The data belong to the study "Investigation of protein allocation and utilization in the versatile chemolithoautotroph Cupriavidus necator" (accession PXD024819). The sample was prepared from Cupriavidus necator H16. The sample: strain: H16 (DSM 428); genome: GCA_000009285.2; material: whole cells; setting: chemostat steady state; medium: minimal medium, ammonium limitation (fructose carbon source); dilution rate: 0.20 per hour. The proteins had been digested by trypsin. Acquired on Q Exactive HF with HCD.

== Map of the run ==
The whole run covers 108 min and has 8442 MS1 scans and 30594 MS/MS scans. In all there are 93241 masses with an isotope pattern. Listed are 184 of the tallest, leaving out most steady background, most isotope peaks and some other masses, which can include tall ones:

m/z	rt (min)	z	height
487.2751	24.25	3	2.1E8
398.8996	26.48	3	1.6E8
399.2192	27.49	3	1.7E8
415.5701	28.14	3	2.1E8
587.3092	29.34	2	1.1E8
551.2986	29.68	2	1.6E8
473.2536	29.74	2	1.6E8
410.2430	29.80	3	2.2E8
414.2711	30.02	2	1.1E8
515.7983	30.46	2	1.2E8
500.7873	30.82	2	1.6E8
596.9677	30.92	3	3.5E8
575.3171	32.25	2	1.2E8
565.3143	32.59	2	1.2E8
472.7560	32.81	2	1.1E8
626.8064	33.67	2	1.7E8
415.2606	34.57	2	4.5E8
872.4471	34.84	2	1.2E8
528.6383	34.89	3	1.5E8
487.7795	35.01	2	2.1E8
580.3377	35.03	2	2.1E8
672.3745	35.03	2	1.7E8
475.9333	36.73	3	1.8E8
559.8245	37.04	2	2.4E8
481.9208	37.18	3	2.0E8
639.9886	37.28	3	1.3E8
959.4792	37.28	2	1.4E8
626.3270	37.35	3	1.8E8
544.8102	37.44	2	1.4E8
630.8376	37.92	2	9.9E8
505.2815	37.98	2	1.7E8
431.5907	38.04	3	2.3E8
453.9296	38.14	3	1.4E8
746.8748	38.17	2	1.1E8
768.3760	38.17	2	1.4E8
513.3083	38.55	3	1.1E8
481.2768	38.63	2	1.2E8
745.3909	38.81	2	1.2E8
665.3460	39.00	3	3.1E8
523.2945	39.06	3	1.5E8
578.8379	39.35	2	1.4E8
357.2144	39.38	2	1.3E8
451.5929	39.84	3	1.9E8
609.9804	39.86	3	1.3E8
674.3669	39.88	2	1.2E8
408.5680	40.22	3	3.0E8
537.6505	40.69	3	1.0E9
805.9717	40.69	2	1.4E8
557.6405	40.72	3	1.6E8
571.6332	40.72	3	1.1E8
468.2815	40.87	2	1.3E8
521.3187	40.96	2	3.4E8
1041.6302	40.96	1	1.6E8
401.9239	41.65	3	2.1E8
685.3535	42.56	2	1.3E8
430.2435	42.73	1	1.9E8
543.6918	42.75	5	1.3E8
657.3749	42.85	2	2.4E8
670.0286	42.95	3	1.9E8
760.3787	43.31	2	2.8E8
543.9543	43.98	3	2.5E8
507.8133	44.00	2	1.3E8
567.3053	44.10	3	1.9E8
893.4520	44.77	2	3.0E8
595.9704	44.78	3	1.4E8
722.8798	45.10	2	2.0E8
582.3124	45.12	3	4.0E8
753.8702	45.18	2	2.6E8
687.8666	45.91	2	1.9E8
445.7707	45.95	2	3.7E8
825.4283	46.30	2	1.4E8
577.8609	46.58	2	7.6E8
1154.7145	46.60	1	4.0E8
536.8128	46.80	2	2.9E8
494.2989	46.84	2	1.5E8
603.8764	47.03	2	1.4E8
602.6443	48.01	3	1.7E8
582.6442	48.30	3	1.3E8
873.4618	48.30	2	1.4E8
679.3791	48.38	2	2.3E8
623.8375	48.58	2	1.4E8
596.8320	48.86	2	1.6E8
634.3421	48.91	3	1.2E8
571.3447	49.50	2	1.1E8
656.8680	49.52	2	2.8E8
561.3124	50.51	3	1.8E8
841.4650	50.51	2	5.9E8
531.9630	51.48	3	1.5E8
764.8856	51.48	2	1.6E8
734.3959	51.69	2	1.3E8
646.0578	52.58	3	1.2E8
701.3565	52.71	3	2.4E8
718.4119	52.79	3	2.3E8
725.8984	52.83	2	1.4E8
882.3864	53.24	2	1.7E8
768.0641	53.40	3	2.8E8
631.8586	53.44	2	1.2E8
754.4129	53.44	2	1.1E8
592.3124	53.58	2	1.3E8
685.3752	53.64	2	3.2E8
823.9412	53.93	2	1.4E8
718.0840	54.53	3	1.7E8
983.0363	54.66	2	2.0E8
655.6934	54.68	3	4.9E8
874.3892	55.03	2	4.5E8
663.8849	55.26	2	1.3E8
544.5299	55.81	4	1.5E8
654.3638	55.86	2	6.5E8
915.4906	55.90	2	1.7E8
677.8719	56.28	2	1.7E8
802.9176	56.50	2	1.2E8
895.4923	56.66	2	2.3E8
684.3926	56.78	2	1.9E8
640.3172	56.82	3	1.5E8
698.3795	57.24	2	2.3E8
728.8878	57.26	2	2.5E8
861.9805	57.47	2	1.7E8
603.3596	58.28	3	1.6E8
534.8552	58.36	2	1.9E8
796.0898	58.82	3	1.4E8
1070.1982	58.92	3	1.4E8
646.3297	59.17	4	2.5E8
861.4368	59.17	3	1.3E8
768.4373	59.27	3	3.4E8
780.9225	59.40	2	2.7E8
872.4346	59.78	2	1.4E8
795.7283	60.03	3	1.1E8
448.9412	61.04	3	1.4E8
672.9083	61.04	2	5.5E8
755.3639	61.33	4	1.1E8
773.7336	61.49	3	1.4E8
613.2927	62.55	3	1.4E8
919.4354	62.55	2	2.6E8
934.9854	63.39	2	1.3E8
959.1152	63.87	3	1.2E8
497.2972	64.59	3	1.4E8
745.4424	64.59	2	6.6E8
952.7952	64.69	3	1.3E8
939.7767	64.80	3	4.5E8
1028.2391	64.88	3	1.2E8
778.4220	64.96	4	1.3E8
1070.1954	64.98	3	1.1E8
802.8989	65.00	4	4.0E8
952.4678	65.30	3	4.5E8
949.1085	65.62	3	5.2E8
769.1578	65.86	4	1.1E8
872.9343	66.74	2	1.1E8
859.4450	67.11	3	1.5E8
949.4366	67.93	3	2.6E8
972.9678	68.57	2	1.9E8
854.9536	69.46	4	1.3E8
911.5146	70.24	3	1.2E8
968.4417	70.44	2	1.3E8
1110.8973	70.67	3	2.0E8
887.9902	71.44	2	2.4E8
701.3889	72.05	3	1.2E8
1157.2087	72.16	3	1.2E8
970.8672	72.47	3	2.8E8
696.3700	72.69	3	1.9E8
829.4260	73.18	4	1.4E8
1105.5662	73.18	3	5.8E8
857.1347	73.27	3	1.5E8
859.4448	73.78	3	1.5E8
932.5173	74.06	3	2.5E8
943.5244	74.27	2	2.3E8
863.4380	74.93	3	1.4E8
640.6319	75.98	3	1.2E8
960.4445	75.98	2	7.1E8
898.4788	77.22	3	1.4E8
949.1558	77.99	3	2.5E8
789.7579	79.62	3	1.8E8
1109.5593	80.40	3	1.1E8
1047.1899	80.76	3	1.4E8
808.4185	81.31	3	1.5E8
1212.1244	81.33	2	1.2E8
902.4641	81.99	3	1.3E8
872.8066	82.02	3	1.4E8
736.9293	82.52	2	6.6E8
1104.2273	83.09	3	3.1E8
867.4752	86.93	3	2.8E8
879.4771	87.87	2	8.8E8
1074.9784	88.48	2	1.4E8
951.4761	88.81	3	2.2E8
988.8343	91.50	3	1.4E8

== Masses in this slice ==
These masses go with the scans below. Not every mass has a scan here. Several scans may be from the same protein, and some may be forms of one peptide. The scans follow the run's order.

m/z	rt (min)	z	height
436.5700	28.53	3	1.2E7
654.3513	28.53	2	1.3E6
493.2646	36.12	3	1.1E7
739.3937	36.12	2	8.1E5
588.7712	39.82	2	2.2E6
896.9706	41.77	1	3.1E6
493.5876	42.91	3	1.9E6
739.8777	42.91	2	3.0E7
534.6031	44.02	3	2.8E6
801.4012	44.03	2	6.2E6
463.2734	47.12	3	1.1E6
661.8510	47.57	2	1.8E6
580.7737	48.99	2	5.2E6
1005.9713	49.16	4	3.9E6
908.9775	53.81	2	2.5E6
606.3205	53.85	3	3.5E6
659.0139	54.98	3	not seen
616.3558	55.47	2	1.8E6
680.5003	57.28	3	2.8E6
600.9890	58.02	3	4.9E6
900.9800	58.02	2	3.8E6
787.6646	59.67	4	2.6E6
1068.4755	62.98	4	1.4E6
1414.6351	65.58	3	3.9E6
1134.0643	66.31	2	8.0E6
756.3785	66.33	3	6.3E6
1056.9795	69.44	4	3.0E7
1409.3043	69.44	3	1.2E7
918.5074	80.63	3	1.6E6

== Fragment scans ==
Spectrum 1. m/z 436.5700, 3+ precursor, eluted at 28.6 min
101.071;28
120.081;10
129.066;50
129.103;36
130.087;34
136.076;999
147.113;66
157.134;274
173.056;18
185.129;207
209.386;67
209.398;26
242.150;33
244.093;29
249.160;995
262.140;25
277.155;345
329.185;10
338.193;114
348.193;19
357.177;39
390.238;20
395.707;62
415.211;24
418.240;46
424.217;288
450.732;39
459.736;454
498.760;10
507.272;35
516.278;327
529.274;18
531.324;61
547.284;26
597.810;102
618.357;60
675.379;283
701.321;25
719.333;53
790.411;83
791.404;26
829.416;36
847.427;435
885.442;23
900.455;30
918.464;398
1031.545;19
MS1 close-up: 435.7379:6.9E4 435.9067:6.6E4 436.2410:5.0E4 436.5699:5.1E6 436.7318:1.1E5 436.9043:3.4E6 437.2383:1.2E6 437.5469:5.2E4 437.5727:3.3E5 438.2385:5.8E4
Peak labels: 101.071 -> internal AG-CO; 129.066 -> internal AG; 129.103 -> y1-H2O; 130.087 -> y1-NH3; 136.076 -> immonium Y; 147.113 -> y1; 157.134 -> internal LA-CO; 173.056 -> internal GD; 185.129 -> internal LA; 242.150 -> internal LAG; 244.093 -> internal AGD; 249.160 -> a2; 262.140 -> y2; 277.155 -> b2; 329.185 -> y6-H2O^2; 338.193 -> y6^2; 348.193 -> internal YLA; 357.177 -> internal LAGD; 390.238 -> b3; 395.707 -> y7^2; 415.211 -> y8-H2O^2; 418.240 -> y3; 424.217 -> y8^2; 450.732 -> y9-H2O^2; 459.736 -> y9^2; 507.272 -> y10-H2O^2; 516.278 -> y10^2; 531.324 -> y4; 597.810 -> y11^2; 618.357 -> y5; 675.379 -> y6; 790.411 -> y7; 829.416 -> y8-H2O; 847.427 -> y8; 900.455 -> y9-H2O; 918.464 -> y9; 1031.545 -> y10
First choice: LYLAGDGSIRDK, probability 99%
From: Acetyl-coenzyme A synthetase (acsA, P31638)

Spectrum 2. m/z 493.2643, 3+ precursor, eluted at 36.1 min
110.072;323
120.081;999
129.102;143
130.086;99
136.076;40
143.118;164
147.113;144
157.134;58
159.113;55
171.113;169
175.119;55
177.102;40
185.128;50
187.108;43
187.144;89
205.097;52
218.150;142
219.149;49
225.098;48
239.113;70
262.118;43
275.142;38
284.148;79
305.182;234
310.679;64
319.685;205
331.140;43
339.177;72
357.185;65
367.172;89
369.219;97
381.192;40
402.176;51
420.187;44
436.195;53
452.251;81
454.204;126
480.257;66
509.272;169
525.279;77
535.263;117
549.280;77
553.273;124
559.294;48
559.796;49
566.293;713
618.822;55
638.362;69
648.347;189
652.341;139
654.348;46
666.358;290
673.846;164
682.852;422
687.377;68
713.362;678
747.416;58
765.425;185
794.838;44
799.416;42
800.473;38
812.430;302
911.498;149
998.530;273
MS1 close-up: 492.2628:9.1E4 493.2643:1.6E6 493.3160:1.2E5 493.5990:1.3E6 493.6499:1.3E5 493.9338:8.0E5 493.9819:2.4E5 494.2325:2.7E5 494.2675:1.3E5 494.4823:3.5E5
Peak labels: 110.072 -> immonium H; 120.081 -> immonium F; 129.102 -> y1-H2O; 130.086 -> y1-NH3; 143.118 -> a2; 147.113 -> y1; 159.113 -> internal SV-CO; 171.113 -> b2; 177.102 -> internal FG-CO; 187.108 -> internal SV; 205.097 -> internal FG; 218.150 -> y2; 225.098 -> internal HS; 239.113 -> internal TH; 262.118 -> internal FGG; 275.142 -> b6-H2O^2; 284.148 -> b6^2; 305.182 -> y3; 357.185 -> y7^2; 367.172 -> internal GATH; 452.251 -> y4; 480.257 -> b5; 509.272 -> y5; 549.280 -> b6-H2O; 559.294 -> y11-H2O^2; 559.796 -> y11-H2O^2+i; 566.293 -> y6; 618.822 -> y12^2; 638.362 -> a7; 648.347 -> b7-H2O; 666.358 -> b7; 673.846 -> y14-H2O^2; 682.852 -> y14^2; 713.362 -> y7; 747.416 -> b8-H2O; 765.425 -> b8; 812.430 -> y8; 911.498 -> y9; 998.530 -> y10
First choice: LGATHSVVFGGFSAK, probability 99%
From: Acetyl-coenzyme A synthetase (acsA, P31638)

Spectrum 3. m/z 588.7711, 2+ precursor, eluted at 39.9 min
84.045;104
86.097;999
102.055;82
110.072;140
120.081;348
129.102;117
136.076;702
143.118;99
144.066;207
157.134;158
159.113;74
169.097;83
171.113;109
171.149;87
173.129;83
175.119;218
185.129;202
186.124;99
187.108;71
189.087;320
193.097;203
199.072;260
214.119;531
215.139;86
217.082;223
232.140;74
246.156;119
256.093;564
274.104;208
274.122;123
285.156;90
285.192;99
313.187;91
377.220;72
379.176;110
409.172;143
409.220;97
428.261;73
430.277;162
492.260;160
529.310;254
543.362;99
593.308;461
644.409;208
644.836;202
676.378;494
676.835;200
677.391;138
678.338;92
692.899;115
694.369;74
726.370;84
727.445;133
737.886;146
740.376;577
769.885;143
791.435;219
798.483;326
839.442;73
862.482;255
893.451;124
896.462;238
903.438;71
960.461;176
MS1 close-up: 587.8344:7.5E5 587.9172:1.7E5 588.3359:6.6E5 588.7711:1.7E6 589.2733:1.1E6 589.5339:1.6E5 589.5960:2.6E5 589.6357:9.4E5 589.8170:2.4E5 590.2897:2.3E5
Peak labels: 86.097 -> immonium L/I; 120.081 -> immonium F; 136.076 -> immonium Y; 175.119 -> y1; 189.087 -> a2; 199.072 -> b2-H2O; 215.139 -> internal TI; 217.082 -> b2; 232.140 -> y2; 256.093 -> b3-H2O; 274.104 -> b3; 379.176 -> y3; 428.261 -> y4-CH4SO; 492.260 -> y4; 529.310 -> y5-CH4SO; 593.308 -> y5; 676.378 -> y6-CH4SO; 740.376 -> y6; 839.442 -> y7-CH4SO; 896.462 -> y8-CH4SO; 903.438 -> y7; 960.461 -> y8
First choice: DTGYFTIM[+15.9949]GR, probability 99%
From: Acetyl-coenzyme A synthetase (acsA, P31638)
Likely co-fragmented peptide: GGVVAM[+15.9949]TLAIAR/2 at m/z 587.83, with 214.119 -> b3; 246.156 -> y2; 313.187 -> b4; 430.277 -> y4; 543.362 -> y5; 644.409 -> y6; 862.482 -> y8

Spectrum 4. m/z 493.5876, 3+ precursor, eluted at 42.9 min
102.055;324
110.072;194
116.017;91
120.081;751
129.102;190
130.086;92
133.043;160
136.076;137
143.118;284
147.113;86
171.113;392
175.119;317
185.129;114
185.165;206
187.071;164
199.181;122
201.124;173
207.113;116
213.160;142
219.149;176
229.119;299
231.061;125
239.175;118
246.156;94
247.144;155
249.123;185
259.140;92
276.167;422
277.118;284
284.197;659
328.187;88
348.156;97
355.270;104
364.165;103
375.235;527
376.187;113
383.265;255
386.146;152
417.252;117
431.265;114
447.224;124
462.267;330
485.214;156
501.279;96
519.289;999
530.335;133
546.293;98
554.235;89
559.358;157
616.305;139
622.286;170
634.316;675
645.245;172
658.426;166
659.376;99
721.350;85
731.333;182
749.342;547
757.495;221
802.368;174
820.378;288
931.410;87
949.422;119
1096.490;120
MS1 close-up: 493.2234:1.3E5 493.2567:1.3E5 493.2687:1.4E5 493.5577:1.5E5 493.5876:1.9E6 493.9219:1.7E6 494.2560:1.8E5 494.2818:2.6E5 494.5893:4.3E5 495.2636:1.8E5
Peak labels: 102.055 -> immonium E; 120.081 -> immonium F; 143.118 -> a2; 171.113 -> b2; 175.119 -> y1; 185.129 -> internal AI; 185.165 -> internal IV-CO; 187.071 -> internal AD; 201.124 -> internal VT; 213.160 -> internal IV; 219.149 -> internal VF-CO; 231.061 -> internal DD; 247.144 -> internal VF; 249.123 -> internal FE-CO; 259.140 -> y2-NH3; 276.167 -> y2; 277.118 -> internal FE; 284.197 -> b3; 348.156 -> internal FEA; 355.270 -> a4; 375.235 -> y3; 376.187 -> internal VFE; 383.265 -> b4; 431.265 -> internal AIVF; 447.224 -> internal VFEA; 462.267 -> y4; 501.279 -> y5-H2O; 519.289 -> y5; 530.335 -> b5; 616.305 -> y6-H2O; 634.316 -> y6; 659.376 -> b6; 731.333 -> y7-H2O; 749.342 -> y7; 802.368 -> y8-H2O; 820.378 -> y8; 931.410 -> y9-H2O; 949.422 -> y9; 1096.490 -> y10
First choice: VAIVFEADDGSVTR, probability 99%
From: Acetyl-coenzyme A synthetase (acsA, P31638)

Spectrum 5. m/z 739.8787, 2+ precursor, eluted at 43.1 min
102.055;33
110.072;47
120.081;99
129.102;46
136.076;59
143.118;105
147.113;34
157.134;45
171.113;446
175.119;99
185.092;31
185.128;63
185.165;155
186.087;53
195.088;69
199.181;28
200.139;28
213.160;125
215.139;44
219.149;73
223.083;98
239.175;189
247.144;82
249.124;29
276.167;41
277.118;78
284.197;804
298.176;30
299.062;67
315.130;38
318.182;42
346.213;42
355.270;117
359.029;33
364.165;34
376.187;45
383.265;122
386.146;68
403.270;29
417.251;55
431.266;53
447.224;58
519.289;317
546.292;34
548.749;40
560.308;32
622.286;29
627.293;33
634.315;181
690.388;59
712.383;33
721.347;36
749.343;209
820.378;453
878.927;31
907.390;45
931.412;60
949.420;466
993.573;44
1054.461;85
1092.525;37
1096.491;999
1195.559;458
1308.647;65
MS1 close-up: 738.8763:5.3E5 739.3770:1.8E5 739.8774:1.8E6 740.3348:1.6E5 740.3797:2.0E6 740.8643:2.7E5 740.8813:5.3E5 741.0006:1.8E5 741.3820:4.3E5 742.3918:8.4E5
Same neutral mass as scan 4, at another charge and at about the same time. Recurring here: that scan's y1, y2, y5, y6, y7, y8, y9 and y10.
Peak labels: 102.055 -> immonium E; 120.081 -> immonium F; 143.118 -> a2; 157.134 -> internal AI-CO; 171.113 -> b2; 175.119 -> y1; 185.128 -> internal AI; 185.165 -> internal IV-CO; 213.160 -> internal IV; 219.149 -> internal VF-CO; 247.144 -> internal VF; 249.124 -> internal FE-CO; 276.167 -> y2; 277.118 -> internal FE; 284.197 -> b3; 355.270 -> a4; 376.187 -> internal VFE; 383.265 -> b4; 431.266 -> internal AIVF; 447.224 -> internal VFEA; 519.289 -> y5; 548.749 -> y10^2; 634.315 -> y6; 749.343 -> y7; 820.378 -> y8; 931.412 -> y9-H2O; 949.420 -> y9; 1096.491 -> y10; 1195.559 -> y11; 1308.647 -> y12
First choice: VAIVFEADDGSVTR, probability 99%
From: Acetyl-coenzyme A synthetase (acsA, P31638)

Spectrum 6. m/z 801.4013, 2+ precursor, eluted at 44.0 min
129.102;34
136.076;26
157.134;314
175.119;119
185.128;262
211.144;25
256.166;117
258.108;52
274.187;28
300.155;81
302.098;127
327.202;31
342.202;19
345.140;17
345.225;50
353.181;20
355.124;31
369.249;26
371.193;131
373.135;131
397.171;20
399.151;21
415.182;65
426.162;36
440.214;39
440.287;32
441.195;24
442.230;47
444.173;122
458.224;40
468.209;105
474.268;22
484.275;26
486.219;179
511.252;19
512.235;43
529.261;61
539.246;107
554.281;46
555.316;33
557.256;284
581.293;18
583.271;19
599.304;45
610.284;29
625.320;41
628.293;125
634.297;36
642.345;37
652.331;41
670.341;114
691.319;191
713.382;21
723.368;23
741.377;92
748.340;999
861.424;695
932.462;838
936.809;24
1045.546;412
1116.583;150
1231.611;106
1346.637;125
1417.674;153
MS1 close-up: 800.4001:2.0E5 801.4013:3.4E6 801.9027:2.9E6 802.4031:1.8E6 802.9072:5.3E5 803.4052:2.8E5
Peak labels: 157.134 -> a2; 175.119 -> y1; 185.128 -> b2; 256.166 -> b3; 274.187 -> y2; 300.155 -> internal IAD; 302.098 -> internal ADD; 345.225 -> y3; 353.181 -> b4-H2O; 369.249 -> internal ALAL; 371.193 -> b4; 373.135 -> internal ADDA; 415.182 -> internal IADD; 458.224 -> y9-NH3^2; 468.209 -> b5-H2O; 474.268 -> y4; 486.219 -> b5; 529.261 -> a6; 539.246 -> b6-H2O; 557.256 -> b6; 634.297 -> y5; 642.345 -> a7; 652.331 -> b7-H2O; 670.341 -> b7; 691.319 -> y6; 713.382 -> a8; 723.368 -> b8-H2O; 741.377 -> b8; 748.340 -> y7; 861.424 -> y8; 932.462 -> y9; 1045.546 -> y10; 1116.583 -> y11; 1231.611 -> y12; 1346.637 -> y13; 1417.674 -> y14
First choice: AIADDALALGGC[+57.0215]EAVR, probability 99%
From: Acetyl-coenzyme A synthetase (acsA, P31638)

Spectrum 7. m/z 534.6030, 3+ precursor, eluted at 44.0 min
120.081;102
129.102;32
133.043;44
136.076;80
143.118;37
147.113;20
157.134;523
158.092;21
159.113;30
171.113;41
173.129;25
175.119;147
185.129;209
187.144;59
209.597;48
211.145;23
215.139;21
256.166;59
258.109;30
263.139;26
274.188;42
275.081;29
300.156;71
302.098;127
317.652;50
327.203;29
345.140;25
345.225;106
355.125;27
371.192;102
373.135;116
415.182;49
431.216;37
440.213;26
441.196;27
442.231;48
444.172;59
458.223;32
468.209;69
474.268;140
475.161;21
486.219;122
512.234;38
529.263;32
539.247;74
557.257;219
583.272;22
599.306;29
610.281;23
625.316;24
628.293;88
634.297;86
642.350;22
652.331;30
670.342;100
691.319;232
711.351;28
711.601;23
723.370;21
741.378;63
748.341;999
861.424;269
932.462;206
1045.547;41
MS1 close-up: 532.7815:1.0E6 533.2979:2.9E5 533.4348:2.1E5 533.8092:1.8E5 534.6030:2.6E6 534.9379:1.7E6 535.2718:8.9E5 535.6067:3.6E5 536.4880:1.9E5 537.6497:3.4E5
The same neutral mass as scan 6, at another charge and at about the same time. The peaks in common include scan 6's y3, y4, y5, y6, y7, y8, y9 and y10.
Peak labels: 133.043 -> immonium C(cam); 143.118 -> internal LG-CO; 157.134 -> a2; 158.092 -> y1-NH3; 171.113 -> internal LG; 175.119 -> y1; 185.129 -> b2; 256.166 -> b3; 274.188 -> y2; 275.081 -> internal GGC[+57.0215]; 300.156 -> internal IAD; 302.098 -> internal ADD; 317.652 -> y5^2; 345.225 -> y3; 371.192 -> b4; 373.135 -> internal ADDA; 415.182 -> internal IADD; 431.216 -> y8^2; 458.223 -> y9-NH3^2; 468.209 -> b5-H2O; 474.268 -> y4; 486.219 -> b5; 529.263 -> a6; 539.247 -> b6-H2O; 557.257 -> b6; 634.297 -> y5; 642.350 -> a7; 652.331 -> b7-H2O; 670.342 -> b7; 691.319 -> y6; 723.370 -> b8-H2O; 741.378 -> b8; 748.341 -> y7; 861.424 -> y8; 932.462 -> y9; 1045.547 -> y10
First choice: AIADDALALGGC[+57.0215]EAVR, probability 99%
From: Acetyl-coenzyme A synthetase (acsA, P31638)

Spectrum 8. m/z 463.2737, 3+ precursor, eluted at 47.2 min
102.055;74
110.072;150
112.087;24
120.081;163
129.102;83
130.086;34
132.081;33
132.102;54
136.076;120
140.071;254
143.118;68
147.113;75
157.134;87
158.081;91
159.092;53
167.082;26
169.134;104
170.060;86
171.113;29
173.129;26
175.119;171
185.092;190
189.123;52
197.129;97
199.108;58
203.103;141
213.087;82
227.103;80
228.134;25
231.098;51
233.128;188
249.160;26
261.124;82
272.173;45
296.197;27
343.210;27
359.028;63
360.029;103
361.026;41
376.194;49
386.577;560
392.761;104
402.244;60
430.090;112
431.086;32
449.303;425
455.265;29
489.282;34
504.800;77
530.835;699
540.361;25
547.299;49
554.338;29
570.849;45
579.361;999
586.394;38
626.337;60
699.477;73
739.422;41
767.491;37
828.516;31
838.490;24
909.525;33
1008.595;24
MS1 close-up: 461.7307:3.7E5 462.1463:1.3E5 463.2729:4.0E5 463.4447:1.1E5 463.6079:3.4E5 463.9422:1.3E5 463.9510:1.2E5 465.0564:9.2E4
Peak labels: 102.055 -> a1; 112.087 -> immonium R-NH3; 136.076 -> immonium Y; 171.113 -> internal TP-CO; 175.119 -> y1; 199.108 -> internal TP; 203.103 -> a2; 213.087 -> b2-H2O; 228.134 -> internal LN; 231.098 -> b2; 233.128 -> internal PY-CO; 261.124 -> internal PY; 386.577 -> y9^3; 392.761 -> y6^2; 449.303 -> y7^2; 530.835 -> y8^2; 540.361 -> y4-NH3; 570.849 -> y9-NH3^2; 579.361 -> y9^2; 767.491 -> y6-NH3
First choice: ETPYLNILLRR, probability 99%
From: Acid phosphatase (E6A55_25470, A0AAF1D506)
Likely co-fragmented peptide: ALPVVAVIHLGGSR/3 at m/z 463.62, with 376.194 -> y4; 489.282 -> y5; 626.337 -> y6; 739.422 -> y7; 838.490 -> y8; 909.525 -> y9; 1008.595 -> y10

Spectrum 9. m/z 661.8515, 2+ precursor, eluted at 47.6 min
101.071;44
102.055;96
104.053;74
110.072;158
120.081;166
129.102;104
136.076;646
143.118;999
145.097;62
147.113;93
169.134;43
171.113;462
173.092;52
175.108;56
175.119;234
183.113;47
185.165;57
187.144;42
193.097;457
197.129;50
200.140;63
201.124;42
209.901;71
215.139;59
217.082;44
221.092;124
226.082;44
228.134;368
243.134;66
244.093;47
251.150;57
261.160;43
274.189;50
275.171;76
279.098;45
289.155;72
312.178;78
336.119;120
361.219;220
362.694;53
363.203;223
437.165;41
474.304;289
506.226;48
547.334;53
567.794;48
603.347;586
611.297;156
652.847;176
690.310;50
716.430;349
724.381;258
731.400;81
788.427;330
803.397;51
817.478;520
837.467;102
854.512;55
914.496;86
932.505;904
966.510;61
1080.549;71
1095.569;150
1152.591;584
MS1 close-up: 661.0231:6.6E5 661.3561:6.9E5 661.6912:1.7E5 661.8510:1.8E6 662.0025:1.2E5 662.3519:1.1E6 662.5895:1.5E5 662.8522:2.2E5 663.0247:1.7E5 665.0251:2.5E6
Peak labels: 102.055 -> immonium E; 136.076 -> immonium Y; 143.118 -> a2; 171.113 -> b2; 175.119 -> y1; 183.113 -> internal LS-H2O; 187.144 -> internal TL-CO; 193.097 -> internal GY-CO; 197.129 -> internal TL-H2O; 200.140 -> a3; 201.124 -> internal LS; 215.139 -> internal TL; 217.082 -> internal DT; 221.092 -> internal GY; 228.134 -> b3; 243.134 -> internal LE; 274.189 -> y2; 279.098 -> internal YD; 336.119 -> internal GYD; 361.219 -> y3; 437.165 -> internal GYDT; 474.304 -> y4; 506.226 -> b5; 567.794 -> y10-H2O^2; 603.347 -> y5; 652.847 -> p-H2O^2; 716.430 -> y6; 817.478 -> y7; 914.496 -> y8-H2O; 932.505 -> y8; 1095.569 -> y9; 1152.591 -> y10
First choice: GLGYDTLELSVR, probability 99%
From: Small ribosomal subunit biogenesis GTPase RsgA (rsgA, Q0K881)

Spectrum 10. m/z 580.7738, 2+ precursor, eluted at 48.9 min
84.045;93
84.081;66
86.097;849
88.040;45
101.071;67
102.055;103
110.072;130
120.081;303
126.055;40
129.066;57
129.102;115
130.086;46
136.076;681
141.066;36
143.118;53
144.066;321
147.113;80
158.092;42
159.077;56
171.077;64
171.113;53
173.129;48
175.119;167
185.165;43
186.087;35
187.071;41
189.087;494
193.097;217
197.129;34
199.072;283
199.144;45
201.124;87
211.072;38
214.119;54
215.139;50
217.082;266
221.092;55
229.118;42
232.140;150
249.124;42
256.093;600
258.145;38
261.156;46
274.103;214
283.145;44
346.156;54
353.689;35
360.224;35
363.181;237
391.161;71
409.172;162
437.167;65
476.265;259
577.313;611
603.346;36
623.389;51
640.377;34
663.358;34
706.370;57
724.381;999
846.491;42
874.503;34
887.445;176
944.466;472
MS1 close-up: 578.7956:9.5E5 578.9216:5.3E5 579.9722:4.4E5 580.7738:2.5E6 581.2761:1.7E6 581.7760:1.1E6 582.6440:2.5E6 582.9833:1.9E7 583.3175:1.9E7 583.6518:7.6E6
Relative to scan 3, this peptide measures about 15.99 Da lighter. Shared peaks include scan 3's b2, b3, y1 and y2. Moved by the same mass: that scan's y3 to 363.181, y4 to 476.265, y5 to 577.313, y6 to 724.381, y7 to 887.445.
Peak labels: 86.097 -> immonium L/I; 88.040 -> a1; 120.081 -> immonium F; 136.076 -> immonium Y; 141.066 -> internal TG-H2O; 158.092 -> y1-NH3; 159.077 -> internal TG; 175.119 -> y1; 189.087 -> a2; 193.097 -> internal GY-CO; 197.129 -> internal TI-H2O; 199.072 -> b2-H2O; 215.139 -> internal TI; 217.082 -> b2; 221.092 -> internal GY; 232.140 -> y2; 249.124 -> internal FT; 256.093 -> b3-H2O; 274.103 -> b3; 346.156 -> y3-NH3; 353.689 -> y6-H2O^2; 363.181 -> y3; 409.172 -> a4; 437.167 -> b4; 476.265 -> y4; 577.313 -> y5; 706.370 -> y6-H2O; 724.381 -> y6; 887.445 -> y7; 944.466 -> y8
First choice: DTGYFTIMGR, probability 99%
From: Acetyl-coenzyme A synthetase (acsA, P31638)

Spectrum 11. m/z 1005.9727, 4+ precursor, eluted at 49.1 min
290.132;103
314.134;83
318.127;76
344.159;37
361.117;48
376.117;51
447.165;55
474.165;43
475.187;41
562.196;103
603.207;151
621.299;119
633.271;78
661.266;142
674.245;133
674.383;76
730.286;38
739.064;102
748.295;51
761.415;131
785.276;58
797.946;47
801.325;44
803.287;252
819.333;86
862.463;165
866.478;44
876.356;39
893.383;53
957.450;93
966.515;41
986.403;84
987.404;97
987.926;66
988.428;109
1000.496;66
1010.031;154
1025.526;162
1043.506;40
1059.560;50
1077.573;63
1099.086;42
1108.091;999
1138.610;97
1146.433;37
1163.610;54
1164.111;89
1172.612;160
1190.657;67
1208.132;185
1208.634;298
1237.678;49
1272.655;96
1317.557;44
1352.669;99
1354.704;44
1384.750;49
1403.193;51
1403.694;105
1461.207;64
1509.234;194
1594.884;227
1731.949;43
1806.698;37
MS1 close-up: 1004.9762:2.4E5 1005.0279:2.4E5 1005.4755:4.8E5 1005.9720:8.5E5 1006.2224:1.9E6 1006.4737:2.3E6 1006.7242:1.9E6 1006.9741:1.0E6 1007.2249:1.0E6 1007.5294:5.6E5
Peak labels: 290.132 -> a2; 314.134 -> internal PDT; 318.127 -> b2; 344.159 -> internal SAGQ; 361.117 -> internal C[+57.0215]EA; 376.117 -> internal MED; 447.165 -> b3; 474.165 -> internal PDTC[+57.0215]; 475.187 -> internal MEDV; 562.196 -> b4; 603.207 -> internal PDTC[+57.0215]E; 621.299 -> internal PVSAEH; 633.271 -> a5; 661.266 -> b5; 674.245 -> internal PDTC[+57.0215]EA; 674.383 -> y7; 730.286 -> b6-H2O; 739.064 -> y21^3; 748.295 -> b6; 761.415 -> y8; 797.946 -> y15^2; 801.325 -> b7-H2O; 819.333 -> b7; 862.463 -> y9; 866.478 -> y16^2; 876.356 -> b8; 966.515 -> y18^2; 986.403 -> b9-H2O; 987.404 -> b9-H2O+i; 1010.031 -> y19^2; 1025.526 -> y10; 1059.560 -> y20^2; 1099.086 -> y21-H2O^2; 1108.091 -> y21^2; 1138.610 -> y11; 1163.610 -> y22-H2O^2; 1164.111 -> y22-NH3^2; 1172.612 -> y22^2; 1208.132 -> y23^2; 1208.634 -> y23^2+i; 1237.678 -> y12; 1272.655 -> y24^2; 1352.669 -> y25^2; 1384.750 -> y13; 1403.193 -> y26^2; 1403.694 -> y26^2+i; 1509.234 -> y28^2; 1594.884 -> y15; 1731.949 -> y16; 1806.698 -> b16
First choice: WMEDVSAGQPDTC[+57.0215]EAEPVSAEHPLFVLYTSGSTGKPK, probability 99%
From: Acetyl-coenzyme A synthetase (acsA, P31638)

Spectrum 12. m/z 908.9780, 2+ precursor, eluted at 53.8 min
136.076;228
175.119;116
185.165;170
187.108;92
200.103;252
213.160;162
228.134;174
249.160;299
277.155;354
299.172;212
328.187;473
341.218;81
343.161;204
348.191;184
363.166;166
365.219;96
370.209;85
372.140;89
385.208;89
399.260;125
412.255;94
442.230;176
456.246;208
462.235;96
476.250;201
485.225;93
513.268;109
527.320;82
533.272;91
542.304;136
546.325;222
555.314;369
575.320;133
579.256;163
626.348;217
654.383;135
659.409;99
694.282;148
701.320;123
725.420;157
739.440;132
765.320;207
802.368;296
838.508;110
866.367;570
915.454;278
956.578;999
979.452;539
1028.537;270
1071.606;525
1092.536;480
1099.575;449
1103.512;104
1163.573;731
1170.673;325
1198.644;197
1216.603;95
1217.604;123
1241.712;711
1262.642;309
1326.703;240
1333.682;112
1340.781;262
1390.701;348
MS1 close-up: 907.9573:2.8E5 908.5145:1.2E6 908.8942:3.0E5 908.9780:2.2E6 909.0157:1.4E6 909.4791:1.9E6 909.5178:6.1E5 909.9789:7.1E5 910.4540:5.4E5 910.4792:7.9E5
Peak labels: 175.119 -> y1; 185.165 -> a2; 213.160 -> b2; 228.134 -> internal VGA; 299.172 -> internal GAVA; 328.187 -> b3; 343.161 -> internal DVGA; 399.260 -> internal ALIT; 527.320 -> a6; 555.314 -> b6; 579.256 -> y4; 654.383 -> b7; 694.282 -> y5; 701.320 -> y6-CH4SO; 725.420 -> b8; 765.320 -> y6; 802.368 -> y7-CH4SO; 838.508 -> b9; 866.367 -> y7; 915.454 -> y8-CH4SO; 979.452 -> y8; 1028.537 -> y9-CH4SO; 1092.536 -> y9; 1099.575 -> y10-CH4SO; 1163.573 -> y10; 1198.644 -> y11-CH4SO; 1262.642 -> y11; 1326.703 -> y13-CH4SO; 1333.682 -> y12; 1390.701 -> y13
First choice: LVDVGAVALITADEQM[+15.9949]R, probability 99%
From: Acetyl-coenzyme A synthetase (acsA, P31638)
Likely co-fragmented peptide: LYAQVAVDPSLIGGVSVK/2 at m/z 908.51, with 277.155 -> b2; 348.191 -> b3; 476.250 -> b4; 546.325 -> y6; 575.320 -> b5; 659.409 -> y7; 956.578 -> y10; 1071.606 -> y11; 1170.673 -> y12; 1241.712 -> y13; 1340.781 -> y14

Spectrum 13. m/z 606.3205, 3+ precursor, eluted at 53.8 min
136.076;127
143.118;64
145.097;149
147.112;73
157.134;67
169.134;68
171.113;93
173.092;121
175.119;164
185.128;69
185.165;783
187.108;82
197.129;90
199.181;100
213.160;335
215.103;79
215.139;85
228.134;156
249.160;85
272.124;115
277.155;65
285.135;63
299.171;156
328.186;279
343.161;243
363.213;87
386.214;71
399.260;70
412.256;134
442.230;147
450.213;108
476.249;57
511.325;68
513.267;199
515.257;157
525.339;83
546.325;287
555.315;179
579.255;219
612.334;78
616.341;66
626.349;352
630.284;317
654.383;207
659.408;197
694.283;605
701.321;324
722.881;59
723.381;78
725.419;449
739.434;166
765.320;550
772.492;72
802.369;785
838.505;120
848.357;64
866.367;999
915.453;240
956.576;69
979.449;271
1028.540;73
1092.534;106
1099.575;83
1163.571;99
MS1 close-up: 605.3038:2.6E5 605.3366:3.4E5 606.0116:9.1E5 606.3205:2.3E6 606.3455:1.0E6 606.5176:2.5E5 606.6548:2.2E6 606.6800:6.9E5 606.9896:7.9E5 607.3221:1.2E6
Same neutral mass as scan 12, in a different charge state and at about the same time. Shared peaks include that scan's y1, y4, y5, y6, y7, y8, y9 and y10.
Peak labels: 143.118 -> internal AV-CO; 145.097 -> internal TA-CO; 157.134 -> internal AL-CO; 171.113 -> internal AV; 173.092 -> internal TA; 175.119 -> y1; 185.128 -> internal AL; 185.165 -> a2; 187.108 -> internal VD-CO; 197.129 -> internal IT-H2O; 213.160 -> b2; 215.103 -> internal VD; 215.139 -> internal IT; 228.134 -> internal VGA; 272.124 -> internal DVG; 299.171 -> internal GAVA; 328.186 -> b3; 343.161 -> internal DVGA; 386.214 -> y3-CH4SO; 399.260 -> internal ALIT; 450.213 -> y3; 515.257 -> y4-CH4SO; 555.315 -> b6; 579.255 -> y4; 630.284 -> y5-CH4SO; 654.383 -> b7; 694.283 -> y5; 701.321 -> y6-CH4SO; 725.419 -> b8; 765.320 -> y6; 802.369 -> y7-CH4SO; 838.505 -> b9; 848.357 -> y7-H2O; 866.367 -> y7; 915.453 -> y8-CH4SO; 979.449 -> y8; 1028.540 -> y9-CH4SO; 1092.534 -> y9; 1099.575 -> y10-CH4SO; 1163.571 -> y10
First choice: LVDVGAVALITADEQM[+15.9949]R, probability 99%
From: Acetyl-coenzyme A synthetase (acsA, P31638)
Likely co-fragmented peptide: LYAQVAVDPSLIGGVSVK/3 at m/z 606.01, with 147.112 -> y1; 277.155 -> b2; 476.249 -> b4; 546.325 -> y6; 659.408 -> y7; 772.492 -> y8; 956.576 -> y10

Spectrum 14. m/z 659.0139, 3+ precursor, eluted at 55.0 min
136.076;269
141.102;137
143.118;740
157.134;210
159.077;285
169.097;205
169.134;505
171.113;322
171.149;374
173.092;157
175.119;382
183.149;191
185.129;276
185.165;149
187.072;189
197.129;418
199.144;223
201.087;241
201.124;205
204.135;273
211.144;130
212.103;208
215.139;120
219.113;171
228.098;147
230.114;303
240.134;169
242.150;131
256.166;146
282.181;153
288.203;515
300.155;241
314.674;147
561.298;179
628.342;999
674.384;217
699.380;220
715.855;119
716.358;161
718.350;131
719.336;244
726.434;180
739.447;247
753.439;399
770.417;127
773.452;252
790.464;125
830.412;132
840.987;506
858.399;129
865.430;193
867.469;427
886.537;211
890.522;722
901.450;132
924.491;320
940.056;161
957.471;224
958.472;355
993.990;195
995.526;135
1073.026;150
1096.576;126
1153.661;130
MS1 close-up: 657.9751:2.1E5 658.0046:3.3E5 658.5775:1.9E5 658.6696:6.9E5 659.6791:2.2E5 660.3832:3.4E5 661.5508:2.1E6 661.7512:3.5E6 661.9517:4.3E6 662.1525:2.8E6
Peak labels: 171.149 -> a2; 175.119 -> y1; 199.144 -> b2; 212.103 -> internal TAG-H2O; 230.114 -> internal TAG; 240.134 -> internal PAA; 282.181 -> b3-H2O; 288.203 -> y2; 314.674 -> y6^2; 628.342 -> y6; 699.380 -> y7; 770.417 -> y8; 867.469 -> y9; 924.491 -> y10; 995.526 -> y11; 1096.576 -> y12
First choice: VVTFDFAVTAGPAAPAGDIR, probability 99%
From: ABC transporter substrate-binding protein (H16_B0331, Q0K4E3)

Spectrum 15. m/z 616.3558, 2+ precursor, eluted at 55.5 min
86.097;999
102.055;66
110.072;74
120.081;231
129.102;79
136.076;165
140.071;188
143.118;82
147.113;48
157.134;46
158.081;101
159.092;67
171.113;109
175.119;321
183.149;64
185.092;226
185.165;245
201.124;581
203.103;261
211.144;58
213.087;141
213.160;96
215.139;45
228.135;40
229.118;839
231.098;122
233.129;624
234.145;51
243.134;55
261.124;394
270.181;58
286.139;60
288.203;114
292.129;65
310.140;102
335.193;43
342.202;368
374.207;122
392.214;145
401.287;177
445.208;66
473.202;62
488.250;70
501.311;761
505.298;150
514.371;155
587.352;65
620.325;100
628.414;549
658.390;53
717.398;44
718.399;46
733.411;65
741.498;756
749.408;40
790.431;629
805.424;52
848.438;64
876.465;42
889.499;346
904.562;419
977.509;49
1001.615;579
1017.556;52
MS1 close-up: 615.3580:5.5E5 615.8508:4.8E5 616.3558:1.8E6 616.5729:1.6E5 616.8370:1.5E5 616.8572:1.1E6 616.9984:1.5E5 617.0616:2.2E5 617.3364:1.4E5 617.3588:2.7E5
Compared with scan 8, the neutral mass is about 156.10 Da lighter. The peaks in common include scan 8's b2 and y1. Shifted by that mass, divided by the ion's charge: that scan's y9^2 to 501.311 (y8^2 here).
Peak labels: 86.097 -> immonium L/I; 102.055 -> a1; 136.076 -> immonium Y; 175.119 -> y1; 203.103 -> a2; 213.087 -> b2-H2O; 228.135 -> internal LN; 231.098 -> b2; 233.129 -> internal PY-CO; 261.124 -> internal PY; 288.203 -> y2; 310.140 -> b3-H2O; 374.207 -> internal PYL; 401.287 -> y3; 473.202 -> b4-H2O; 488.250 -> internal PYLN; 501.311 -> y8^2; 514.371 -> y4; 628.414 -> y5; 741.498 -> y6; 904.562 -> y7; 1001.615 -> y8
First choice: ETPYLNILLR, probability 99%
From: Acid phosphatase (E6A55_25470, A0AAF1D506)

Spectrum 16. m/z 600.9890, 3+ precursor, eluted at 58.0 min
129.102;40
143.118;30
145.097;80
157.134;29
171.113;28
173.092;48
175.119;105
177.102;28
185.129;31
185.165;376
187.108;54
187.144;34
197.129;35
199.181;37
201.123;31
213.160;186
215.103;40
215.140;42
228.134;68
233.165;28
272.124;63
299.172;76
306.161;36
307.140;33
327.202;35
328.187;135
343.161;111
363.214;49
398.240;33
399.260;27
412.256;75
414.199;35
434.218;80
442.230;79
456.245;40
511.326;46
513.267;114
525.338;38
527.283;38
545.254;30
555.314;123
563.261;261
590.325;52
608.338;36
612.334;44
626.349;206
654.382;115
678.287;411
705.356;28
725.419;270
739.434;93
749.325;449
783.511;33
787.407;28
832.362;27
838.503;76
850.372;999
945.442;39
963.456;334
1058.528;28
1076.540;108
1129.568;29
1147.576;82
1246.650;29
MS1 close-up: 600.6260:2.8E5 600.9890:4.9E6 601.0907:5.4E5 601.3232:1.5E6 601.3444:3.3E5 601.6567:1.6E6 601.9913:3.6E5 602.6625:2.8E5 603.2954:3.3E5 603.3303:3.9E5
Against scan 13, this peptide measures about 15.99 Da lighter. The peaks in common include that scan's b2, b3, b6, b7, b8, b9 and y1. Shifted by that mass: scan 13's y3 to 434.218, y4 to 563.261, y5 to 678.287, y6 to 749.325, y7 to 850.372.
Peak labels: 143.118 -> internal AV-CO; 145.097 -> internal TA-CO; 157.134 -> internal AL-CO; 171.113 -> internal AV; 173.092 -> internal TA; 175.119 -> y1; 185.129 -> internal AL; 185.165 -> a2; 187.108 -> internal VD-CO; 187.144 -> internal IT-CO; 197.129 -> internal IT-H2O; 213.160 -> b2; 215.103 -> internal VD; 215.140 -> internal IT; 228.134 -> internal VGA; 272.124 -> internal DVG; 299.172 -> internal GAVA; 306.161 -> y2; 327.202 -> internal VGAV; 328.187 -> b3; 343.161 -> internal DVGA; 399.260 -> internal ALIT; 434.218 -> y3; 545.254 -> y4-H2O; 555.314 -> b6; 563.261 -> y4; 654.382 -> b7; 678.287 -> y5; 725.419 -> b8; 749.325 -> y6; 832.362 -> y7-H2O; 838.503 -> b9; 850.372 -> y7; 945.442 -> y8-H2O; 963.456 -> y8; 1058.528 -> y9-H2O; 1076.540 -> y9; 1129.568 -> y10-H2O; 1147.576 -> y10; 1246.650 -> y11
First choice: LVDVGAVALITADEQMR, probability 99%
From: Acetyl-coenzyme A synthetase (acsA, P31638)

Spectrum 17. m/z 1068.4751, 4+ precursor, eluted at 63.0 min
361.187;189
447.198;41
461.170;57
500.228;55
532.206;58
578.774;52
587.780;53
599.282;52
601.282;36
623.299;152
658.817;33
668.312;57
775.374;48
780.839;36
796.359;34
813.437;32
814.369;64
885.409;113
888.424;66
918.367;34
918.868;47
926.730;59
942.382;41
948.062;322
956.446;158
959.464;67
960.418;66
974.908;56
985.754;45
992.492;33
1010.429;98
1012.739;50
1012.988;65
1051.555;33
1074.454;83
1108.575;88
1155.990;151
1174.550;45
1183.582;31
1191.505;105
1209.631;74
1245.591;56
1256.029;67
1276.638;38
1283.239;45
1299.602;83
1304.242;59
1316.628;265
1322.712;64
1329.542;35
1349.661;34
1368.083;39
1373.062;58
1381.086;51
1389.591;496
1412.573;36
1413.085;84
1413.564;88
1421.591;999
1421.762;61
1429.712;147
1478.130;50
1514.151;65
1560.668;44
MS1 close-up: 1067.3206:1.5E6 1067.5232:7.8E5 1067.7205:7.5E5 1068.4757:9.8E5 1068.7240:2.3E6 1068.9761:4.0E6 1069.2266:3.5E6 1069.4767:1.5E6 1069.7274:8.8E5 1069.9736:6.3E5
Peak labels: 361.187 -> b3; 447.198 -> y3-NH3; 461.170 -> internal PSM[+15.9949]E; 532.206 -> internal PSM[+15.9949]EA; 599.282 -> internal PPEGFA; 668.312 -> y5; 780.839 -> y12^2; 888.424 -> b8; 918.367 -> y14^2; 918.868 -> y14^2+i; 948.062 -> y23^3; 959.464 -> b9; 960.418 -> y7; 974.908 -> y15^2; 985.754 -> y24^3; 1010.429 -> y16^2; 1074.454 -> y17^2; 1155.990 -> y18^2; 1174.550 -> b11; 1191.505 -> y19^2; 1245.591 -> b12; 1256.029 -> y20^2; 1299.602 -> b13-NH3; 1304.242 -> y34^3; 1316.628 -> b13; 1329.542 -> y21^2; 1373.062 -> y22^2; 1389.591 -> y23-CH4SO^2; 1412.573 -> y23-H2O^2; 1413.085 -> y23-NH3^2; 1421.591 -> y23^2; 1429.712 -> b14; 1478.130 -> y24^2; 1560.668 -> y12
First choice: VFNPPEGFASQAAIPSM[+15.9949]EAYQALC[+57.0215]DEAERDYEGFW[+31.9898]AR, probability 85% / anything else, probability 15%
From: Acetyl-coenzyme A synthetase (acsA, P31638)

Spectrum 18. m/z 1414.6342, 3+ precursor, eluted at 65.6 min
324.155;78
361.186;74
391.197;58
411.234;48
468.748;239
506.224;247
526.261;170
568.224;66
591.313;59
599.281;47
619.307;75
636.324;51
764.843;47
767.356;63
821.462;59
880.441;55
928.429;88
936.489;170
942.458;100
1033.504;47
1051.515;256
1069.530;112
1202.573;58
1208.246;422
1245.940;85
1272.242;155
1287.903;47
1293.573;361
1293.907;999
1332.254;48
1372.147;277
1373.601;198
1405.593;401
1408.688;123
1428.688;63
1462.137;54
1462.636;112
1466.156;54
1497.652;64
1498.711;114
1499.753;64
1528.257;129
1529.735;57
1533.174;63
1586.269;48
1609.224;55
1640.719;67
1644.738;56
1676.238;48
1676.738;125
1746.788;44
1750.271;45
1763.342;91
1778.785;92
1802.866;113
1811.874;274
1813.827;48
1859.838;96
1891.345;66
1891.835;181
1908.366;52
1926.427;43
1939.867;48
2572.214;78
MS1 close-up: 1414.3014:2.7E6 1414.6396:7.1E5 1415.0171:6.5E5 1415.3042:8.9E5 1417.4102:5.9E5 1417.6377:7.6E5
Peak labels: 361.186 -> b3; 636.324 -> y5; 764.843 -> y12^2; 928.429 -> y7; 1293.573 -> y34^3; 1293.907 -> y34^3+i; 1373.601 -> y23-CH4SO^2; 1405.593 -> y23^2; 1462.137 -> y24^2; 1462.636 -> y24^2+i; 1497.652 -> y25^2; 1533.174 -> y26^2; 1640.719 -> y28^2; 1676.238 -> y29^2; 1676.738 -> y29^2+i; 1891.345 -> y33^2; 1891.835 -> y33^2+i; 1939.867 -> y34^2
First choice: VFNPPEGFASQAAIPSM[+15.9949]EAYQALC[+57.0215]DEAERDYEGFWAR as its M+3 isotope, probability 85% / anything else, probability 15%
From: Acetyl-coenzyme A synthetase (acsA, P31638)

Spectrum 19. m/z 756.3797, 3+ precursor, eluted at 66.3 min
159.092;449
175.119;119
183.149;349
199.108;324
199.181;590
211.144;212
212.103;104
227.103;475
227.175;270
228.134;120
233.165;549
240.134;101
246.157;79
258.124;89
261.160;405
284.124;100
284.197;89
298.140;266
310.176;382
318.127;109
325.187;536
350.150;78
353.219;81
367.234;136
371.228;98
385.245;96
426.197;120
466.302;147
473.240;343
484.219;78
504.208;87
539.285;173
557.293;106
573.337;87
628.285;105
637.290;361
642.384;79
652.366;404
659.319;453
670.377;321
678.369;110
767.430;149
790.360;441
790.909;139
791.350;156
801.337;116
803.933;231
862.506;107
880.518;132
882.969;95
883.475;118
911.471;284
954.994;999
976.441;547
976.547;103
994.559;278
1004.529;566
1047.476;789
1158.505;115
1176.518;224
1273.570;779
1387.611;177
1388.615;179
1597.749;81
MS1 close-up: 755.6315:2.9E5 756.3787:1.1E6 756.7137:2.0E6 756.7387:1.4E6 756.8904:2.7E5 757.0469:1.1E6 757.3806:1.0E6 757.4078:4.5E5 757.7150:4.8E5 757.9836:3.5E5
Peak labels: 159.092 -> immonium W; 183.149 -> internal PI-CO; 199.108 -> internal EP-CO; 199.181 -> a2; 211.144 -> internal PI; 212.103 -> internal NP; 227.103 -> internal EP; 227.175 -> b2; 228.134 -> internal IN; 258.124 -> internal AW; 284.124 -> internal GEP; 284.197 -> b3; 298.140 -> internal PEA; 310.176 -> y2; 318.127 -> internal WM; 325.187 -> internal PIN; 350.150 -> internal WY; 367.234 -> b4-H2O; 371.228 -> internal LGTV; 385.245 -> b4; 466.302 -> b5-H2O; 473.240 -> y3; 484.219 -> internal PEAW; 504.208 -> internal WMW; 628.285 -> y9-H2O^2; 637.290 -> y9^2; 642.384 -> a7; 652.366 -> b7-H2O; 659.319 -> y4; 670.377 -> b7; 767.430 -> b8; 790.360 -> y5; 801.337 -> internal PEAWMW; 862.506 -> b9-H2O; 880.518 -> b9; 976.441 -> y6; 976.547 -> b10-H2O; 994.559 -> b10; 1047.476 -> y7; 1158.505 -> y8-H2O; 1176.518 -> y8; 1273.570 -> y9; 1387.611 -> y10; 1388.615 -> y10+i; 1597.749 -> y12
First choice: LLGTVGEPINPEAWMWYYK, probability 99%
From: Acetyl-coenzyme A synthetase (acsA, P31638)

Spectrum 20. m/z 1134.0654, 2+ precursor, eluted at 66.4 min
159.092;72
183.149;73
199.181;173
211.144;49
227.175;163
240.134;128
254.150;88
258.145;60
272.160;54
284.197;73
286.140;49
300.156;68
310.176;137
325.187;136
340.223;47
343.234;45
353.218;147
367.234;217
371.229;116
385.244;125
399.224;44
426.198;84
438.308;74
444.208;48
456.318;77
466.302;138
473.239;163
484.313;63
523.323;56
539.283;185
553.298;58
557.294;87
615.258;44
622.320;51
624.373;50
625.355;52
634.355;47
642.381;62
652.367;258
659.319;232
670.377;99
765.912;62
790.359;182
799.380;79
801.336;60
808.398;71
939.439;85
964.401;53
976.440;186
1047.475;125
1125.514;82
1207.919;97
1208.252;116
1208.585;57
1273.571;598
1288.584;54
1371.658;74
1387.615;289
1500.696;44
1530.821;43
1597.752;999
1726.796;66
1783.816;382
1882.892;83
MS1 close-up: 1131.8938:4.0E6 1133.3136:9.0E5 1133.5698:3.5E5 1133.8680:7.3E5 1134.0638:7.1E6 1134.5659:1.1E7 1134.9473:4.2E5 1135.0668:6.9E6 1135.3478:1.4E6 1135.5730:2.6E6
Same neutral mass as scan 19, in a different charge state and at about the same time. Shared peaks include scan 19's y3, y4, y5, y6, y7, y9, y10 and y12.
Peak labels: 159.092 -> immonium W; 183.149 -> internal PI-CO; 199.181 -> a2; 211.144 -> internal PI; 227.175 -> b2; 240.134 -> internal GTV-H2O; 254.150 -> internal LGT-H2O; 258.145 -> internal GTV; 272.160 -> internal LGT; 284.197 -> b3; 286.140 -> internal VGE; 310.176 -> y2; 325.187 -> internal PIN; 367.234 -> b4-H2O; 371.229 -> internal LGTV; 385.244 -> b4; 456.318 -> a5; 466.302 -> b5-H2O; 473.239 -> y3; 484.313 -> b5; 523.323 -> b6-H2O; 615.258 -> internal PEAWM; 622.320 -> internal PINPEA; 642.381 -> a7; 652.367 -> b7-H2O; 659.319 -> y4; 670.377 -> b7; 790.359 -> y5; 799.380 -> y12^2; 801.336 -> internal PEAWMW; 976.440 -> y6; 1047.475 -> y7; 1273.571 -> y9; 1387.615 -> y10; 1500.696 -> y11; 1597.752 -> y12; 1726.796 -> y13; 1783.816 -> y14; 1882.892 -> y15
First choice: LLGTVGEPINPEAWMWYYK, probability 99%
From: Acetyl-coenzyme A synthetase (acsA, P31638)

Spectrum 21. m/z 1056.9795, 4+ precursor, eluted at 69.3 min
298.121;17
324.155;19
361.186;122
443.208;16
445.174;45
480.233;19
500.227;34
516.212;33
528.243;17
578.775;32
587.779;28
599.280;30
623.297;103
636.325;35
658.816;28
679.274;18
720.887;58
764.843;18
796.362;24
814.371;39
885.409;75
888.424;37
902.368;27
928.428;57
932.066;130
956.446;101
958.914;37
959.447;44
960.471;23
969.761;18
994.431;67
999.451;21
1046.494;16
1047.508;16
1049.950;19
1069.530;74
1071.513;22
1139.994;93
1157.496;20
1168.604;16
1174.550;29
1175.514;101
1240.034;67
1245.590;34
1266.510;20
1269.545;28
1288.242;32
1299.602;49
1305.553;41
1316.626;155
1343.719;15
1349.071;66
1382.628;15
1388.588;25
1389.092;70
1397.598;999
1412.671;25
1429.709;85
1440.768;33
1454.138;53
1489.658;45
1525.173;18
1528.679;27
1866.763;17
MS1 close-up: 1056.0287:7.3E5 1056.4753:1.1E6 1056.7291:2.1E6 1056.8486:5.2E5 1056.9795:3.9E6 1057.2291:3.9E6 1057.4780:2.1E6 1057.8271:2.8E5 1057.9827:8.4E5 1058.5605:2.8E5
Peak labels: 324.155 -> internal PPE; 361.186 -> b3; 445.174 -> internal PSME; 516.212 -> internal PSMEA; 528.243 -> internal PPEGF; 599.280 -> internal PPEGFA; 636.325 -> y5; 679.274 -> internal PSMEAY; 764.843 -> y12^2; 888.424 -> b8; 902.368 -> y14^2; 928.428 -> y7; 932.066 -> y23^3; 958.914 -> y15^2; 969.761 -> y24^3; 994.431 -> y16^2; 1046.494 -> b10; 1049.950 -> y17-NH3^2; 1139.994 -> y18^2; 1174.550 -> b11; 1175.514 -> y19^2; 1240.034 -> y20^2; 1245.590 -> b12; 1288.242 -> y34^3; 1299.602 -> b13-NH3; 1305.553 -> y21^2; 1316.626 -> b13; 1349.071 -> y22^2; 1388.588 -> y23-H2O^2; 1389.092 -> y23-NH3^2; 1397.598 -> y23^2; 1412.671 -> b14-NH3; 1429.709 -> b14; 1454.138 -> y24^2; 1489.658 -> y25^2; 1525.173 -> y26^2; 1528.679 -> y12
First choice: VFNPPEGFASQAAIPSMEAYQALC[+57.0215]DEAERDYEGFWAR as its M+2 isotope, probability 99%
From: Acetyl-coenzyme A synthetase (acsA, P31638)

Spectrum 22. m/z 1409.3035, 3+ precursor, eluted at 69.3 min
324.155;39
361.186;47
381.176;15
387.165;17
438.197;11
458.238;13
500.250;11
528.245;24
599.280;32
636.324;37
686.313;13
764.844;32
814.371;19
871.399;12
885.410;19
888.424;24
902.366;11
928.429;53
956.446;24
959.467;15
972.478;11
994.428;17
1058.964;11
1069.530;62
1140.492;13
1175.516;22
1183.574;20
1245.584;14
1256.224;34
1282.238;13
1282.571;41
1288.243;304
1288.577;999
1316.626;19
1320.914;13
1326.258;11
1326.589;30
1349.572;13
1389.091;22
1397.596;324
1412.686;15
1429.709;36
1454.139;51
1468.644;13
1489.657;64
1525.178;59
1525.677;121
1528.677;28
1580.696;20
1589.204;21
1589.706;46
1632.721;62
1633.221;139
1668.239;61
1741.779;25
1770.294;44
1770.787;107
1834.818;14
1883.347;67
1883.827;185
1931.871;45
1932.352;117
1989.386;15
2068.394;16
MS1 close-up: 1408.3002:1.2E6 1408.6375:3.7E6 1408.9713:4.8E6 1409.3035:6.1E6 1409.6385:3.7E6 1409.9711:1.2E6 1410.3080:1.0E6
Peak labels: 324.155 -> internal PPE; 361.186 -> b3; 381.176 -> internal PPEG; 438.197 -> internal NPPE; 458.238 -> b4; 528.245 -> internal PPEGF; 599.280 -> internal PPEGFA; 636.324 -> y5; 764.844 -> y12^2; 871.399 -> b8-NH3; 888.424 -> b8; 902.366 -> y14^2; 928.429 -> y7; 959.467 -> b9; 994.428 -> y16^2; 1175.516 -> y19^2; 1245.584 -> b12; 1288.243 -> y34^3; 1288.577 -> y34^3+i; 1316.626 -> b13; 1326.258 -> y35^3; 1326.589 -> y35^3+i; 1389.091 -> y23-NH3^2; 1397.596 -> y23^2; 1412.686 -> b14-NH3; 1429.709 -> b14; 1454.139 -> y24^2; 1489.657 -> y25^2; 1525.178 -> y26^2; 1525.677 -> y26^2+i; 1528.677 -> y12; 1580.696 -> y27-NH3^2; 1589.204 -> y27^2; 1589.706 -> y27^2+i; 1632.721 -> y28^2; 1633.221 -> y28^2+i; 1668.239 -> y29^2; 1741.779 -> y30^2; 1770.294 -> y31^2; 1770.787 -> y31^2+i; 1834.818 -> y32^2; 1883.347 -> y33^2; 1931.871 -> y34^2; 1989.386 -> b35^2
First choice: VFNPPEGFASQAAIPSMEAYQALC[+57.0215]DEAERDYEGFWAR as its M+3 isotope, probability 99%
From: Acetyl-coenzyme A synthetase (acsA, P31638)

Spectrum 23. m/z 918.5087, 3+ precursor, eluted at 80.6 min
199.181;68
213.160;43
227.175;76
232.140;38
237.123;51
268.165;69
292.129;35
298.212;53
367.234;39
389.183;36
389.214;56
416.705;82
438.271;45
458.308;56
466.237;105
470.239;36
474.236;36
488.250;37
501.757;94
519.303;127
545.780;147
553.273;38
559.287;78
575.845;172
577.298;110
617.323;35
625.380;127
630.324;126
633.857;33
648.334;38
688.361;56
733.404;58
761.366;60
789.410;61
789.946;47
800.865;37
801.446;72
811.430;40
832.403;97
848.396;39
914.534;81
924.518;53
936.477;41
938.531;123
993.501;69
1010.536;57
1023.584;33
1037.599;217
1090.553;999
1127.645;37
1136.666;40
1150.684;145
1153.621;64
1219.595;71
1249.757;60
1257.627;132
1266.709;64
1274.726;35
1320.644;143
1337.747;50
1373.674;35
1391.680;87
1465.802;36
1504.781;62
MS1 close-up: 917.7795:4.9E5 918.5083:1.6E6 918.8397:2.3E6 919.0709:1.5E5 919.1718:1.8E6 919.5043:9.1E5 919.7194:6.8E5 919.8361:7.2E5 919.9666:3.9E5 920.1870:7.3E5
Peak labels: 199.181 -> a2; 213.160 -> internal VI; 227.175 -> b2; 232.140 -> y2; 292.129 -> internal GFS; 298.212 -> b3; 389.183 -> internal PGFS; 458.308 -> y4; 488.250 -> y9-H2O^2; 545.780 -> y10^2; 789.410 -> y7; 936.477 -> y8; 938.531 -> b9; 993.501 -> y9; 1037.599 -> b10; 1090.553 -> y10; 1150.684 -> b11; 1219.595 -> y11; 1249.757 -> b12; 1320.644 -> y12; 1373.674 -> y13-H2O; 1391.680 -> y13
First choice: LLAANIDQVVIVLATEPGFSEDLLGR, probability 99%
From: Small ribosomal subunit biogenesis GTPase RsgA (rsgA, Q0K881)

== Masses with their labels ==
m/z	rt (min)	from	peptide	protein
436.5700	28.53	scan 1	LYLAGDGSIRDK	acsA
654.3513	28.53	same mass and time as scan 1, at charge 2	LYLAGDGSIRDK	acsA
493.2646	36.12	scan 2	LGATHSVVFGGFSAK	acsA
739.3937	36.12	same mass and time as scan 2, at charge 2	LGATHSVVFGGFSAK	acsA
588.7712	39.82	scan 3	DTGYFTIM[+15.9949]GR	acsA
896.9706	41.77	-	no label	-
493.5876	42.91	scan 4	VAIVFEADDGSVTR	acsA
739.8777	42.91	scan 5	VAIVFEADDGSVTR	acsA
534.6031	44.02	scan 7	AIADDALALGGC[+57.0215]EAVR	acsA
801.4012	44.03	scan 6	AIADDALALGGC[+57.0215]EAVR	acsA
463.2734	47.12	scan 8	ETPYLNILLRR	Acid phosphatase (A0AAF1D506)
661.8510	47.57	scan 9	GLGYDTLELSVR	rsgA
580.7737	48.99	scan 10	DTGYFTIMGR	acsA
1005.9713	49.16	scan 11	WMEDVSAGQPDTC[+57.0215]EAEPVSAEHPLFVLYTSGSTGKPK	acsA
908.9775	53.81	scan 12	LVDVGAVALITADEQM[+15.9949]R	acsA
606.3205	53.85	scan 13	LVDVGAVALITADEQM[+15.9949]R	acsA
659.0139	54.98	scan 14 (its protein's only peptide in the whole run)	VVTFDFAVTAGPAAPAGDIR	ABC transporter substrate-binding protein (Q0K4E3) (rests on one peptide)
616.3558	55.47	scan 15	ETPYLNILLR	Acid phosphatase (A0AAF1D506)
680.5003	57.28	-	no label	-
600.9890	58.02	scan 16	LVDVGAVALITADEQMR	acsA
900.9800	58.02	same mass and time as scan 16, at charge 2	LVDVGAVALITADEQMR	acsA
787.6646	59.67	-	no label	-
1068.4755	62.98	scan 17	VFNPPEGFASQAAIPSM[+15.9949]EAYQALC[+57.0215]DEAERDYEGFW[+31.9898]AR	acsA
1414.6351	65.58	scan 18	VFNPPEGFASQAAIPSM[+15.9949]EAYQALC[+57.0215]DEAERDYEGFWAR as its M+3 isotope	acsA
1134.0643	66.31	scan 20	LLGTVGEPINPEAWMWYYK	acsA
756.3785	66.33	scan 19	LLGTVGEPINPEAWMWYYK	acsA
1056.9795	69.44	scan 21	VFNPPEGFASQAAIPSMEAYQALC[+57.0215]DEAERDYEGFWAR as its M+2 isotope	acsA
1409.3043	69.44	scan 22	VFNPPEGFASQAAIPSMEAYQALC[+57.0215]DEAERDYEGFWAR as its M+3 isotope	acsA
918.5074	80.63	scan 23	LLAANIDQVVIVLATEPGFSEDLLGR	rsgA

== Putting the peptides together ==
- Scans 1, 2, 3, 4, 5, 6, 7, 10, 11, 12, 13, 16, 17, 18, 19, 20, 21 and 22: 9 peptides of Acetyl-coenzyme A synthetase (acsA, P31638). These scans cover residues 13-49, 100-113, 161-175, 181-197, 206-221, 242-278, 392-410 and 507-528 of its 660 residues.
- Scans 8 and 15: 2 peptides of Acid phosphatase (E6A55_25470, A0AAF1D506). These scans cover residues 110-120 of its 266 residues.
- Scans 9 and 23: 2 peptides of Small ribosomal subunit biogenesis GTPase RsgA (rsgA, Q0K881). These scans cover residues 92-117 and 154-165 of its 323 residues.